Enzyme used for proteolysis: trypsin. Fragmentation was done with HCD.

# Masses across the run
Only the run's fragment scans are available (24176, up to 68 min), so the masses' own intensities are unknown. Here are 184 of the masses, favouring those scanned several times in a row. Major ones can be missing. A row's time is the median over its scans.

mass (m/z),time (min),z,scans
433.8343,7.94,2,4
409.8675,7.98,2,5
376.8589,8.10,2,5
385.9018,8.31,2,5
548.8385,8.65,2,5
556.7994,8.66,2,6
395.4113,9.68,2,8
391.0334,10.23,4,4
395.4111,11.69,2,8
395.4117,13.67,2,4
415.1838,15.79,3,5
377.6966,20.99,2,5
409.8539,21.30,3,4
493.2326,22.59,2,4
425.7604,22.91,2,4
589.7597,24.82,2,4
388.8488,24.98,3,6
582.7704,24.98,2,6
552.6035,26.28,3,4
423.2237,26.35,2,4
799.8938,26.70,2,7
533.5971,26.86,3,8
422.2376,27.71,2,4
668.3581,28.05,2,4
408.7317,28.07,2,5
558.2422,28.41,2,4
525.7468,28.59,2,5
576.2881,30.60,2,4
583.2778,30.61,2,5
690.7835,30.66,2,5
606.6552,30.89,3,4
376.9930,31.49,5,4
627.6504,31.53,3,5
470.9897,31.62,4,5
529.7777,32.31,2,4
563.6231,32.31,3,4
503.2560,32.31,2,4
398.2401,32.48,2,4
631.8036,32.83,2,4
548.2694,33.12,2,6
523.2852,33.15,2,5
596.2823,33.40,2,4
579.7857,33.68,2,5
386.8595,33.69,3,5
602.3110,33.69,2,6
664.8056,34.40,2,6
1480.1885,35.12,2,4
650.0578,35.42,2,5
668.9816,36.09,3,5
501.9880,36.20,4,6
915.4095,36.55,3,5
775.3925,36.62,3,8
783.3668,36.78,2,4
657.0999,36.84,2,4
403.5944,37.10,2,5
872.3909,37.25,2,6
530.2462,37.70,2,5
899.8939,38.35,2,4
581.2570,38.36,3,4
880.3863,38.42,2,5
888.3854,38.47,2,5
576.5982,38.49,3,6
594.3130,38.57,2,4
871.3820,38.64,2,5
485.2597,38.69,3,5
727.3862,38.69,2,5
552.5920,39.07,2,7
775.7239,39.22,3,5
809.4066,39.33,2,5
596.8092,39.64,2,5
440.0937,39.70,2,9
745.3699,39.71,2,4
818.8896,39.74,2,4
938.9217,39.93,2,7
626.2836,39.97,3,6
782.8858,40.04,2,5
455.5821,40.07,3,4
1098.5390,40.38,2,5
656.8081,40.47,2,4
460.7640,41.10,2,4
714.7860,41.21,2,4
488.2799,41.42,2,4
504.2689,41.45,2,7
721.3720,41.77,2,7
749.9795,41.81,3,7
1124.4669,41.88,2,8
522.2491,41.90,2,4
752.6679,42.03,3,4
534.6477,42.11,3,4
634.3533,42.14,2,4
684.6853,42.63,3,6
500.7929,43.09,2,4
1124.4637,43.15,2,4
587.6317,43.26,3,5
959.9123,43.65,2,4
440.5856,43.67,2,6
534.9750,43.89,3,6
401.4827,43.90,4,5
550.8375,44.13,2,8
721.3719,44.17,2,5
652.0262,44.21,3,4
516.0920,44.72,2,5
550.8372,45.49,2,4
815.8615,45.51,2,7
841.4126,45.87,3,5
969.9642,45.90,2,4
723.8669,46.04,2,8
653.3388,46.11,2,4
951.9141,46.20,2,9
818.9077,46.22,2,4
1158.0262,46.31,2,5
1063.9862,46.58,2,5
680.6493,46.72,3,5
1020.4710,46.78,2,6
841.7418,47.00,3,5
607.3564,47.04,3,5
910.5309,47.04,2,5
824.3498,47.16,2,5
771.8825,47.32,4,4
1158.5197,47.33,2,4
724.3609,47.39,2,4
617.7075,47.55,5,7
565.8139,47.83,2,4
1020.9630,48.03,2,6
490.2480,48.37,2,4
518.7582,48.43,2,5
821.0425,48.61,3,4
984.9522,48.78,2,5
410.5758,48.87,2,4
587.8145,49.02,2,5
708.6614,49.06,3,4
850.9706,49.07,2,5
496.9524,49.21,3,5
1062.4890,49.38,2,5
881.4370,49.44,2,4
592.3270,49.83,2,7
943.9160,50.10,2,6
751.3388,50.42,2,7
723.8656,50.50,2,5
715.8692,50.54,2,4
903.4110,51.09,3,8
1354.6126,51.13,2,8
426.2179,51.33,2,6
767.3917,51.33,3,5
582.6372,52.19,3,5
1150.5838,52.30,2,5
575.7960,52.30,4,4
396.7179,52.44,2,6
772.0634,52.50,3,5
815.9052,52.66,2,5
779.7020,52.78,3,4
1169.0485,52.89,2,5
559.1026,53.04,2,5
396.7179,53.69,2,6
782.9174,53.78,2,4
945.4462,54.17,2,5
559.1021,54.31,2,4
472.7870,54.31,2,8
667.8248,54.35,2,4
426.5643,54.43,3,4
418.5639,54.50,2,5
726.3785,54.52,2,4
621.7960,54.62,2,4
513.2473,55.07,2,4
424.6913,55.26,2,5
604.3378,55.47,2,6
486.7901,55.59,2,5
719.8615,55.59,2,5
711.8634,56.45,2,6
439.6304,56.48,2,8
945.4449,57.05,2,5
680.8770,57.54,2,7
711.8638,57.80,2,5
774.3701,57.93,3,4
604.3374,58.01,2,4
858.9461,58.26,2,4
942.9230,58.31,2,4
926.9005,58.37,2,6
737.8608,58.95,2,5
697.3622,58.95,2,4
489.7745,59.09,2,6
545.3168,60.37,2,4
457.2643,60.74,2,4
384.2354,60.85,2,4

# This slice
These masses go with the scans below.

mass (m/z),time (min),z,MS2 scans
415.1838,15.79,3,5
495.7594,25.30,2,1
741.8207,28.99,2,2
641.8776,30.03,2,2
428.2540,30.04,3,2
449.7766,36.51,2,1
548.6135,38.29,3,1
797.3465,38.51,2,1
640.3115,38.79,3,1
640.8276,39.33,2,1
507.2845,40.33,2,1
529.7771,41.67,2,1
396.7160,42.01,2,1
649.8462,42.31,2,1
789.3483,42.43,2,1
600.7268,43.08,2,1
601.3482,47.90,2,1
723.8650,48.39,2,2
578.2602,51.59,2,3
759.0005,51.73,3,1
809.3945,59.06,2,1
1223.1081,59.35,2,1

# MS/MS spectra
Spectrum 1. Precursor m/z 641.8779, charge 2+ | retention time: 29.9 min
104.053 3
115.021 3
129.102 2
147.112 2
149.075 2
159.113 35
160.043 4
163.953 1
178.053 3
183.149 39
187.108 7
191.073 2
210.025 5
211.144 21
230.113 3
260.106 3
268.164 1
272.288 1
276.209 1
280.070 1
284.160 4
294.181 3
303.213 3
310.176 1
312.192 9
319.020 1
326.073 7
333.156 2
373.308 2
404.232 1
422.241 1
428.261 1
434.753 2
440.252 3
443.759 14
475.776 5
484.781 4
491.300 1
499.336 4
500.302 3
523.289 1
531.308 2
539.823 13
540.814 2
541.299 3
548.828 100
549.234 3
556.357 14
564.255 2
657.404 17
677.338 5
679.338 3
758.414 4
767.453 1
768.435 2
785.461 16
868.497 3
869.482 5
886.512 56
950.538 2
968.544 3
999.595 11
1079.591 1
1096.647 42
Matches:
1) SVPITQTGPVRK [99%]
Annotated peaks: y1-H2O 129.102, y1 147.112, a2 159.113, internal PI-CO 183.149, b2 187.108, internal PI 211.144, internal TQ 230.113, b3 284.160, internal PIT-H2O 294.181, y2 303.213, internal PIT 312.192, y8-H2O²⁺ 434.753, internal PITQ 440.252, y8²⁺ 443.759, y9-H2O²⁺ 491.300, y4 499.336, y9²⁺ 500.302, y10-H2O²⁺ 539.823, internal PITQT 541.299, y10²⁺ 548.828, y5 556.357, y6 657.404, y7-H2O 767.453, y7-NH3 768.435, y7 785.461, y8-H2O 868.497, y8-NH3 869.482, y8 886.512, y9 999.595, y10 1096.647

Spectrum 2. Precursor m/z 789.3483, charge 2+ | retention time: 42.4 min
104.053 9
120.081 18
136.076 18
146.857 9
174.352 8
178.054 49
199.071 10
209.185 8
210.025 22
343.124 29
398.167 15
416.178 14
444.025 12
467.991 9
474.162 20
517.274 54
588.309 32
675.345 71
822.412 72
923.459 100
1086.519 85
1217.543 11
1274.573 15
Matches:
1) ESSGMYTFSAPTSGR [99%]
Annotated peaks: M immonium 104.053, F immonium 120.081, Y immonium 136.076, b2-H2O 199.071, b4-H2O 343.124, b5-H2O 474.162, y5 517.274, y6 588.309, y7 675.345, y8 822.412, y9 923.459, y10 1086.519, y11 1217.543, y12 1274.573

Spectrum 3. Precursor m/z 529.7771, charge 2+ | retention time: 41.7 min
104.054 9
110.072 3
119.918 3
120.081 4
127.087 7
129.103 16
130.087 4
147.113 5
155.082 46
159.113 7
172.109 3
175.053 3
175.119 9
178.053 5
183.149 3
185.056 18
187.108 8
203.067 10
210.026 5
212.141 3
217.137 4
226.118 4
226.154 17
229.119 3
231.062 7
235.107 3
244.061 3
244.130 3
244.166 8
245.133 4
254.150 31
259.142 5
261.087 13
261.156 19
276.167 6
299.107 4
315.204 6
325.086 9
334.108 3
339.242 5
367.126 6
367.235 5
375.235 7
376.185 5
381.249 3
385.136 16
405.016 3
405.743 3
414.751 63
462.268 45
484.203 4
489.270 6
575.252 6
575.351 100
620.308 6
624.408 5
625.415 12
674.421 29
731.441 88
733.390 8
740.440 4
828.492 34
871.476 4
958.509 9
Matches:
1) DDPGVLSVTR [99%]
Annotated peaks: internal PG-CO 127.087, internal PG 155.082, internal SV-CO 159.113, y1 175.119, internal SV 187.108, a2 203.067, b2 231.062, internal PGV 254.150, y2-NH3 259.142, y2 276.167, b4-H2O 367.126, internal PGVL 367.235, y3 375.235, b4 385.136, y8-H2O²⁺ 405.743, y8²⁺ 414.751, y4 462.268, b5 484.203, y5 575.351, y6 674.421, y7 731.441, y8 828.492

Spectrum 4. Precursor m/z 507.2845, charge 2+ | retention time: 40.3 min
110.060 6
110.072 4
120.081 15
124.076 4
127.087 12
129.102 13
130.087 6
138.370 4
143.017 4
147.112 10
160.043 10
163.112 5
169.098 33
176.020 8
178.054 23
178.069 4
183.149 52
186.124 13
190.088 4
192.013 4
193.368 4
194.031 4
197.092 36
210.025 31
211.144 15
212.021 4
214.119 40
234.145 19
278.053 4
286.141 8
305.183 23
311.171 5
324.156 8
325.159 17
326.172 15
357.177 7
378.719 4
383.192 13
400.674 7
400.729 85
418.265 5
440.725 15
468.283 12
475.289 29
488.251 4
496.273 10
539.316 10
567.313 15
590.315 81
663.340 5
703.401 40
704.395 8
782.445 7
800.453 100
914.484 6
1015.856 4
Matches:
1) VNPIDGLASK [99%]
Annotated peaks: y1-H2O 129.102, y1-NH3 130.087, y1 147.112, internal PI-CO 183.149, a2 186.124, b2-NH3 197.092, internal PI 211.144, b2 214.119, y2 234.145, internal IDG 286.141, y3 305.183, b3 311.171, internal PID 326.172, internal DGLA 357.177, internal PIDG 383.192, y8²⁺ 400.729, y4 418.265, y5 475.289, internal PIDGL 496.273, internal PIDGLA 567.313, y6 590.315, y7 703.401, y8-H2O 782.445, y8 800.453

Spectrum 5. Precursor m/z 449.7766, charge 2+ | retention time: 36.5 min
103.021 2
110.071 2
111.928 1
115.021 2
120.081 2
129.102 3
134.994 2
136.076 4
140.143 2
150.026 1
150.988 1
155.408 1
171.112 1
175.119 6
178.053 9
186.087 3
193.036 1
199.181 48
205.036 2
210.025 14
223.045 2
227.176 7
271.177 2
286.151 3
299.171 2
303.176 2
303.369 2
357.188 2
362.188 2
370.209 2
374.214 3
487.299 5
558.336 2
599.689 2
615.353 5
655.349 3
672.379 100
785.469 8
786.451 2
Matches:
1) LIGGALAQR [99%]
Annotated peaks: internal IG 171.112, y1 175.119, internal GGA 186.087, a2 199.181, b2 227.176, y2-NH3 286.151, internal IGGA 299.171, y2 303.176, y3-NH3 357.188, y3 374.214, y4 487.299, y5 558.336, y6 615.353, y7-NH3 655.349, y7 672.379, y8 785.469

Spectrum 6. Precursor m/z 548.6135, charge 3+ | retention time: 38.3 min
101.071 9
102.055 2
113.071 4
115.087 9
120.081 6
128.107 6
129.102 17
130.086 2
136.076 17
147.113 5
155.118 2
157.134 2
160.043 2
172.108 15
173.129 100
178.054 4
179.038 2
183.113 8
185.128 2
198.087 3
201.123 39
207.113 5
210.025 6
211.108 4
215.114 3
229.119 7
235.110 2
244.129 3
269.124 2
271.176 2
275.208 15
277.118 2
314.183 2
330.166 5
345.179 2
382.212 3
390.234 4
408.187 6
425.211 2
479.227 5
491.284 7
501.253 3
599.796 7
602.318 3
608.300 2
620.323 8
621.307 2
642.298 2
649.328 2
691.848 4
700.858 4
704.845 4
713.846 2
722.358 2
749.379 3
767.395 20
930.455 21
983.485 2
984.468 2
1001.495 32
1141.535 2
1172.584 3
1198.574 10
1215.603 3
Matches:
1) TVEVGR[+0.9840]AYFETDKK [90%]
Annotated peaks: E immonium 102.055, F immonium 120.081, y1-H2O 129.102, y1-NH3 130.086, Y immonium 136.076, y1 147.113, a2 173.129, b2-H2O 183.113, b2 201.123, internal AY-CO 207.113, internal VE-H2O 211.108, internal GR[+0.9840] 215.114, internal VE 229.119, internal AY 235.110, internal DK 244.129, y2 275.208, internal FE 277.118, internal VGR[+0.9840] 314.183, b3 330.166, internal TDK 345.179, y3 390.234, y4 491.284, y8²⁺ 501.253, y10-NH3²⁺ 599.796, y5-H2O 602.318, y10²⁺ 608.300, y5 620.323, y11-NH3²⁺ 649.328, y12-NH3²⁺ 713.846, y12²⁺ 722.358, y6 767.395, y7 930.455, y8-H2O 983.485, y8-NH3 984.468, y8 1001.495, y10-NH3 1198.574, y10 1215.603

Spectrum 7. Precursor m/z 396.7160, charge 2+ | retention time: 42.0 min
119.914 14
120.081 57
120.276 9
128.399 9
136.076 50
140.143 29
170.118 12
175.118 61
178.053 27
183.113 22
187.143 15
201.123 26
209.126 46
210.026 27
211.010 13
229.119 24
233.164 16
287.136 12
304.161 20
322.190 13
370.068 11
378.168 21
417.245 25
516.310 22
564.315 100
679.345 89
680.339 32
Matches: unknown

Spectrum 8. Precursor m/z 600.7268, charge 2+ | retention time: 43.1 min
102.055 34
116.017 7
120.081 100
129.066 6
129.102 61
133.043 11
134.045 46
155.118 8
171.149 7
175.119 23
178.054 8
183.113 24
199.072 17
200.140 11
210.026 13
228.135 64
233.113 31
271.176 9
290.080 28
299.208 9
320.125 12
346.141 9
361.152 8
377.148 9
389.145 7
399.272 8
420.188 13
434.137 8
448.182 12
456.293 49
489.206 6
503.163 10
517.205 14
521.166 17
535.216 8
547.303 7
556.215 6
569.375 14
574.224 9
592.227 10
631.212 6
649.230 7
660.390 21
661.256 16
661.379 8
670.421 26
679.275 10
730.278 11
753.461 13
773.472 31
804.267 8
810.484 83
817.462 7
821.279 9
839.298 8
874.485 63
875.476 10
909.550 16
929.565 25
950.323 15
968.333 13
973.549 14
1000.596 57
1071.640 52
Matches:
1) DGFGASGSC[+57.0215]EVD [99%]
Annotated peaks: E immonium 102.055, F immonium 120.081, C(cam) immonium 133.043, y1 134.045, y2 233.113, b3 320.125, b4 377.148, a5 420.188, internal GSC[+57.0215]E 434.137, b5 448.182, b6-H2O 517.205, b6 535.216, b7-H2O 574.224, b7 592.227, b8-H2O 661.256, b8 679.275, b9-H2O 821.279, b9 839.298, b10-H2O 950.323, b10 968.333

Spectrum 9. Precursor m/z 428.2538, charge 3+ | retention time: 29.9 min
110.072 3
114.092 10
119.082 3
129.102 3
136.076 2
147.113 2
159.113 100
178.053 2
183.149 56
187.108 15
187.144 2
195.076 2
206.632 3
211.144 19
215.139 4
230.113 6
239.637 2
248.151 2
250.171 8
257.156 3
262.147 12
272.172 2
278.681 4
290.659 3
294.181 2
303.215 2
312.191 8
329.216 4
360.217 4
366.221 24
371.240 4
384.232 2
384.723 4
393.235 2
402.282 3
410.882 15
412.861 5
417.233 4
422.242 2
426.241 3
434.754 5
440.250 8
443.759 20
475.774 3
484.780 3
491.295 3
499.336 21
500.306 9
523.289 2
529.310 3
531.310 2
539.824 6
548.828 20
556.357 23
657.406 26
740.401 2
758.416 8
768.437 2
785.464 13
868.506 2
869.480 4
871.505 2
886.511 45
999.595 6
The same neutral mass as scan 1, in a different charge state and at about the same time. The peaks in common include that scan's y5, y6, y7, y8, y8²⁺, y9, y9²⁺ and y10²⁺.
Matches:
1) SVPITQTGPVRK [99%]
Annotated peaks: y1-H2O 129.102, y1 147.113, a2 159.113, internal PI-CO 183.149, b2 187.108, internal IT-CO 187.144, internal PI 211.144, internal IT 215.139, internal TQ 230.113, y4²⁺ 250.171, y5²⁺ 278.681, internal PIT-H2O 294.181, y2 303.215, internal PIT 312.191, y10³⁺ 366.221, y7-H2O²⁺ 384.232, y7-NH3²⁺ 384.723, y7²⁺ 393.235, y3 402.282, y8-H2O²⁺ 434.754, internal PITQ 440.250, y8²⁺ 443.759, y9-H2O²⁺ 491.295, y4 499.336, y9²⁺ 500.306, y10-H2O²⁺ 539.824, y10²⁺ 548.828, y5 556.357, y6 657.406, y7-NH3 768.437, y7 785.464, y8-H2O 868.506, y8-NH3 869.480, y8 886.511, y9 999.595

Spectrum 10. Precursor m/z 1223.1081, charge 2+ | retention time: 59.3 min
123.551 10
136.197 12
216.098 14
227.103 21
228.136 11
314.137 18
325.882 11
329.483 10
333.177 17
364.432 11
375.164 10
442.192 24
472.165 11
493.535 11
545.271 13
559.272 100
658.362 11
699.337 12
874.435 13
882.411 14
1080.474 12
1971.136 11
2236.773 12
Matches:
1) VC[+57.0215]TLAITDPGDSDIITTLPESQV [60%]
2) something unlisted [40%]
Annotated peaks: y2-H2O 228.136, internal TDP 314.137, y3 333.177, internal PESQ 442.192, internal PGDSD 472.165, b5 545.271, y5 559.272, b6 658.362, b8 874.435

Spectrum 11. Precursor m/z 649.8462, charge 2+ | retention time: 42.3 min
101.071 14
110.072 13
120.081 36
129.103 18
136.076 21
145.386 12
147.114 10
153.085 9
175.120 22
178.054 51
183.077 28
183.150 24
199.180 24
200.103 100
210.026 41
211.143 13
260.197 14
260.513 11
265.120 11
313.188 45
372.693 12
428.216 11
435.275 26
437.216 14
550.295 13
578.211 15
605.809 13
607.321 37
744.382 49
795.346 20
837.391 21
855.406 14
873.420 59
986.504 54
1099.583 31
Matches:
1) AQLLEHGDLFR [99%]
Annotated peaks: Q immonium 101.071, H immonium 110.072, F immonium 120.081, y1 175.120, b2-NH3 183.077, b2 200.103, b3 313.188, y6²⁺ 372.693, y3 435.275, y7²⁺ 437.216, y4 550.295, y10-NH3²⁺ 605.809, y5 607.321, y6 744.382, y7-H2O 855.406, y7 873.420, y8 986.504, y9 1099.583

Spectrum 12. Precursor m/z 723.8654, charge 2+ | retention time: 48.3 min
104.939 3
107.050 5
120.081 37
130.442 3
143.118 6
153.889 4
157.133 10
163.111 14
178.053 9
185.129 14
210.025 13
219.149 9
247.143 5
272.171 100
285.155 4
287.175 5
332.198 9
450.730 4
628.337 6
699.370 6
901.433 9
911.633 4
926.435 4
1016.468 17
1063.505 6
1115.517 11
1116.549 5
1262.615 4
Matches:
1) ALFVDSDAGAIDPR [99%]
Annotated peaks: F immonium 120.081, a2 157.133, b2 185.129, internal FV-CO 219.149, internal FV 247.143, y2 272.171, b3 332.198, y6 628.337, y7 699.370, y9 901.433, y10 1016.468, y11 1115.517, y12 1262.615

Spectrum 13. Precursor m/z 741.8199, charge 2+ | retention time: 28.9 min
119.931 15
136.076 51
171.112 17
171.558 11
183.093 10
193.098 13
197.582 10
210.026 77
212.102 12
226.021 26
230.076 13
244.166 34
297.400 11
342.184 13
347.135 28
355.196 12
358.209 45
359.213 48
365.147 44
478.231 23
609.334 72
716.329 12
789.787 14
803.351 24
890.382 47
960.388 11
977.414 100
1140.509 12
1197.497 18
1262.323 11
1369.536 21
Matches:
1) IGDGYSSSDDNQPK [99%]
Annotated peaks: Y immonium 136.076, b2 171.112, internal DN 230.076, y2 244.166, y3-NH3 355.196, y7 803.351, y8 890.382, y9-NH3 960.388, y9 977.414, y11 1197.497, y13 1369.536

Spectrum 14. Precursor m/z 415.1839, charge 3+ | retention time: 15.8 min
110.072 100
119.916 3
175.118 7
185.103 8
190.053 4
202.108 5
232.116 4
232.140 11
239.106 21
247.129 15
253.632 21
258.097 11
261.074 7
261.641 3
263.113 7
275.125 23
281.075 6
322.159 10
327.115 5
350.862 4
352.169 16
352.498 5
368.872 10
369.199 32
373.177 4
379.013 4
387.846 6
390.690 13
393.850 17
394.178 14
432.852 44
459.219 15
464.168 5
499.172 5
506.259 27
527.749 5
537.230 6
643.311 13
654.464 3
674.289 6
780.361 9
Matches: no peptide assigned

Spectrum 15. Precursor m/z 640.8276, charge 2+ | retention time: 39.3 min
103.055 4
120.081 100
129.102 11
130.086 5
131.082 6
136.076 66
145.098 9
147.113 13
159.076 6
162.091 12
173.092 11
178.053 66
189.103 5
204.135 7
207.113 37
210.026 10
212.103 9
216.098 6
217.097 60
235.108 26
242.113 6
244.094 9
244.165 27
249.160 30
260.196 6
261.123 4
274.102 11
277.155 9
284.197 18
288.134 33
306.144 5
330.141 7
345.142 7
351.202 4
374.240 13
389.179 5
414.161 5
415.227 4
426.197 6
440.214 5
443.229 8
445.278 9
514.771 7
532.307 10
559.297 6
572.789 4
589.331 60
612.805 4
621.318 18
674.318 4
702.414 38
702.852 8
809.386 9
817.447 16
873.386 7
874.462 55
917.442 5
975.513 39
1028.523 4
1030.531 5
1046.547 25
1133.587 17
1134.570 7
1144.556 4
Matches:
1) FSATGDIGSANIK [99%]
Annotated peaks: F immonium 120.081, y1-H2O 129.102, y1-NH3 130.086, internal SA-CO 131.082, internal AT-CO 145.098, y1 147.113, internal SA 159.076, internal AT 173.092, a2 207.113, internal GSA 216.098, b2-H2O 217.097, b2 235.108, y2 260.196, internal TGD 274.102, b3-H2O 288.134, b3 306.144, internal GSAN 330.141, internal ATGD 345.142, y3 374.240, b4-H2O 389.179, y4 445.278, y11-H2O²⁺ 514.771, y5 532.307, y6 589.331, b7-H2O 674.318, y7 702.414, y8 817.447, y9 874.462, y10 975.513, y11 1046.547, y12 1133.587

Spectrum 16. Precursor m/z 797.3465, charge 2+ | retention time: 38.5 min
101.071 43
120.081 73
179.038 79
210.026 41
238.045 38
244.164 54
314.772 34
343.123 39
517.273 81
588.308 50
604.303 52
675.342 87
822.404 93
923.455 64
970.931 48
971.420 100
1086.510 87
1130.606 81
Against scan 2, this peptide measures about 16.00 Da heavier. Recurring here: that scan's y5, y6, y7, y8, y9 and y10.
Matches:
1) ESSGM[+15.9949]YTFSAPTSGR [90%]
Annotated peaks: F immonium 120.081, b4-H2O 343.123, y5 517.273, y6 588.308, y7 675.342, y8 822.404, y9 923.455, y10 1086.510

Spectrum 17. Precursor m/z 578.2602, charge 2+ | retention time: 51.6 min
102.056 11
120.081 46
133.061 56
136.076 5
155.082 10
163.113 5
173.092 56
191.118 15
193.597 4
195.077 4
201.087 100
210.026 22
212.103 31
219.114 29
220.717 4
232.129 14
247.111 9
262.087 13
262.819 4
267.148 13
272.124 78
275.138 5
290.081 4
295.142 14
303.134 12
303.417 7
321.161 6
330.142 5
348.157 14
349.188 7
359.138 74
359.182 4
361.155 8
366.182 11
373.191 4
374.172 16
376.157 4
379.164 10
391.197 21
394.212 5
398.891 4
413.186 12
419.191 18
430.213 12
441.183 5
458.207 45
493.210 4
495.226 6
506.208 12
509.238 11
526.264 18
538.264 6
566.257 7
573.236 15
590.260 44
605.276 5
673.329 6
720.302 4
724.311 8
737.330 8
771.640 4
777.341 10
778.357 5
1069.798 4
Matches:
1) AEAFFPNM[+15.9949]VN [99%]
Annotated peaks: E immonium 102.056, F immonium 120.081, y1 133.061, a2 173.092, internal AF-CO 191.118, b2 201.087, internal PN 212.103, internal AF 219.114, y2 232.129, internal M[+15.9949]V 247.111, internal NM[+15.9949] 262.087, b3 272.124, internal EAF-H2O 330.142, internal EAF 348.157, internal PNM[+15.9949] 359.138, y3-H2O 361.155, internal AFF 366.182, y3 379.164, a4 391.197, b4 419.191, internal PNM[+15.9949]V 458.207, y4 493.210, internal EAFF 495.226, internal FPNM[+15.9949] 506.208, y5-CH4SO 526.264, a5 538.264, b5 566.257, y5-NH3 573.236, y5 590.260, y6-CH4SO 673.329, y6-NH3 720.302, y6 737.330

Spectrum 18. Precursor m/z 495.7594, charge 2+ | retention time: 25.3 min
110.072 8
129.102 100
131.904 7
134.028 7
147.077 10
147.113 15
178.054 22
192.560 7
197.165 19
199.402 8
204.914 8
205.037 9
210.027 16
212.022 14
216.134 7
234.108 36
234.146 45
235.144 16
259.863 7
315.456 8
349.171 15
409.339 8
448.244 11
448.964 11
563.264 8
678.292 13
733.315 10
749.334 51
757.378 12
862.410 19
Matches:
1) KIADDVDSK [99%]
Annotated peaks: y1-H2O 129.102, y1 147.113, y2-H2O 216.134, y2 234.146, y3 349.171, y4 448.244, y5 563.264, y6 678.292, y7 749.334, b7 757.378, y8 862.410

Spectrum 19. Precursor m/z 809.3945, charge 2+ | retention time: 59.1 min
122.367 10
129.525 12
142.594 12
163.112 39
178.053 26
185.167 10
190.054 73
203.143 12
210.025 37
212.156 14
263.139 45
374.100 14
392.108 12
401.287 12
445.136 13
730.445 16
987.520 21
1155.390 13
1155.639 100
Matches:
1) [+42.0106]-M[+15.9949]DSAPAQEVTELLR [90%]
Annotated peaks: b1 190.054, b3-H2O 374.100, b3 392.108, y3 401.287, b4-H2O 445.136, y6 730.445, y10 1155.639

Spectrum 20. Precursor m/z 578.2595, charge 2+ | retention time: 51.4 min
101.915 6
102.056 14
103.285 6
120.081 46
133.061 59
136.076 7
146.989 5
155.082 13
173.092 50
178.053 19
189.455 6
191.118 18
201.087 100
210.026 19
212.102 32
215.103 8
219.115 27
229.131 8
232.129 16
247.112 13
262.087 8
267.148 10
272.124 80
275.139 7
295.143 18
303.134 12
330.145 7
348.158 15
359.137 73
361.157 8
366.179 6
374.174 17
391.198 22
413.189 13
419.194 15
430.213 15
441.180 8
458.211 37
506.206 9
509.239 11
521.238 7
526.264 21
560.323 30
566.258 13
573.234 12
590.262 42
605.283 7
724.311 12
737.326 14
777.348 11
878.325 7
Same precursor as scan 17 and at about the same time. The peaks in common include scan 17's b2, b3, b4, b5, y1, y2, y5 and y6.
Matches:
1) AEAFFPNM[+15.9949]VN [99%]
Annotated peaks: E immonium 102.056, F immonium 120.081, y1 133.061, a2 173.092, internal AF-CO 191.118, b2 201.087, internal PN 212.102, y2-NH3 215.103, internal AF 219.115, y2 232.129, internal M[+15.9949]V 247.112, internal NM[+15.9949] 262.087, internal FF-CO 267.148, b3 272.124, internal FF 295.143, internal EAF-H2O 330.145, internal EAF 348.158, internal PNM[+15.9949] 359.137, y3-H2O 361.157, internal AFF 366.179, a4 391.198, b4 419.194, internal FPNM[+15.9949] 506.206, y5-CH4SO 526.264, b5 566.258, y5-NH3 573.234, y5 590.262, y6 737.326, b7 777.348

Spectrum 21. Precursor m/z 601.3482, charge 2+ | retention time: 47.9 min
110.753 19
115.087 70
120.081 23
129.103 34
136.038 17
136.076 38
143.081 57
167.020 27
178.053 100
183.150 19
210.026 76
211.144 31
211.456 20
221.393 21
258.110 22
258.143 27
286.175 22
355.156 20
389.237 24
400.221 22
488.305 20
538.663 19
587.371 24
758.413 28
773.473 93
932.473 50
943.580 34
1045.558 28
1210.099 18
Matches:
1) AADGLSVVVLEK isolated at M+1 [99%]
Annotated peaks: a2 115.087, y1-H2O 129.103, b2 143.081, b3 258.110, y2-H2O 258.143, internal SVV 286.175, y3 389.237, y4 488.305, y5 587.371, y7 773.473, y9 943.580

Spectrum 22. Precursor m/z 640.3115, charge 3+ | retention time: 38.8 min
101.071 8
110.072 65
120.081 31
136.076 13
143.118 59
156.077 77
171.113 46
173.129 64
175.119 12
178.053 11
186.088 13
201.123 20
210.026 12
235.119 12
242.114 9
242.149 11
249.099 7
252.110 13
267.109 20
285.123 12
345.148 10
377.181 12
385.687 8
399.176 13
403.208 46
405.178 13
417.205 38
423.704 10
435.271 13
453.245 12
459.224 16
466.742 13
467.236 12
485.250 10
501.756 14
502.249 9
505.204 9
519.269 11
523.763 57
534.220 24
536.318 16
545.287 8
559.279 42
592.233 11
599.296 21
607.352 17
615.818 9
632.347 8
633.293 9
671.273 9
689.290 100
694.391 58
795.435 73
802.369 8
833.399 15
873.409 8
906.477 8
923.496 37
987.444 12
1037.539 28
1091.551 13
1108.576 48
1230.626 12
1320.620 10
Matches:
1) SLFHNPHVNALPSGYEH [99%]
Annotated peaks: H immonium 110.072, F immonium 120.081, Y immonium 136.076, y1 156.077, a2 173.129, internal NA 186.088, b2 201.123, internal PH 235.119, internal PSG 242.114, internal HN 252.110, y2-H2O 267.109, y2 285.123, y6²⁺ 345.148, internal FHN 399.176, internal PSGY 405.178, b7²⁺ 417.205, b8²⁺ 466.742, b4-H2O 467.236, b4 485.250, y4 505.204, internal PHVNA 519.269, b9²⁺ 523.763, internal PSGYE 534.220, b10²⁺ 559.279, y5 592.233, b5 599.296, b11²⁺ 615.818, internal PHVNAL 632.347, y6-H2O 671.273, y6 689.290, y7 802.369, b7 833.399, y8 873.409, y9 987.444, b11 1230.626, y12 1320.620

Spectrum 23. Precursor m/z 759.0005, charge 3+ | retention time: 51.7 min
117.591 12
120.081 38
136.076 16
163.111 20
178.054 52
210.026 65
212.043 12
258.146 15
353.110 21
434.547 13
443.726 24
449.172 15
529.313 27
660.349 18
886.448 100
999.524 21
Matches:
1) EDGSFYEFGEDIPEMPERK [60%]
2) something unlisted [40%]
Annotated peaks: F immonium 120.081, Y immonium 136.076, y7²⁺ 443.726, y4 529.313, y5 660.349, y7 886.448, y8 999.524

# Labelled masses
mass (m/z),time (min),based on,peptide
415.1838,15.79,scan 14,unknown
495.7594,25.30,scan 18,KIADDVDSK
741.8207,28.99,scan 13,IGDGYSSSDDNQPK
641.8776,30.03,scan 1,SVPITQTGPVRK
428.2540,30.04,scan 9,SVPITQTGPVRK
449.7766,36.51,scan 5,LIGGALAQR
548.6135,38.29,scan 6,TVEVGR[+0.9840]AYFETDKK
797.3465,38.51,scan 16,ESSGM[+15.9949]YTFSAPTSGR
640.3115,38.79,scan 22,SLFHNPHVNALPSGYEH
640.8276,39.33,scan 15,FSATGDIGSANIK
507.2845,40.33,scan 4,VNPIDGLASK
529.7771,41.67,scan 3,DDPGVLSVTR
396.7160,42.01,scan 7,unknown
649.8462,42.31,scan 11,AQLLEHGDLFR
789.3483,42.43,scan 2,ESSGMYTFSAPTSGR
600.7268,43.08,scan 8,DGFGASGSC[+57.0215]EVD
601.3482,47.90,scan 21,AADGLSVVVLEK isolated at M+1
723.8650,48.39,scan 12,ALFVDSDAGAIDPR
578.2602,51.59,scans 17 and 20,AEAFFPNM[+15.9949]VN
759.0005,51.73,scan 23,EDGSFYEFGEDIPEMPERK (uncertain)
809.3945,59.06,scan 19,[+42.0106]-M[+15.9949]DSAPAQEVTELLR
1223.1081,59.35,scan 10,VC[+57.0215]TLAITDPGDSDIITTLPESQV (uncertain)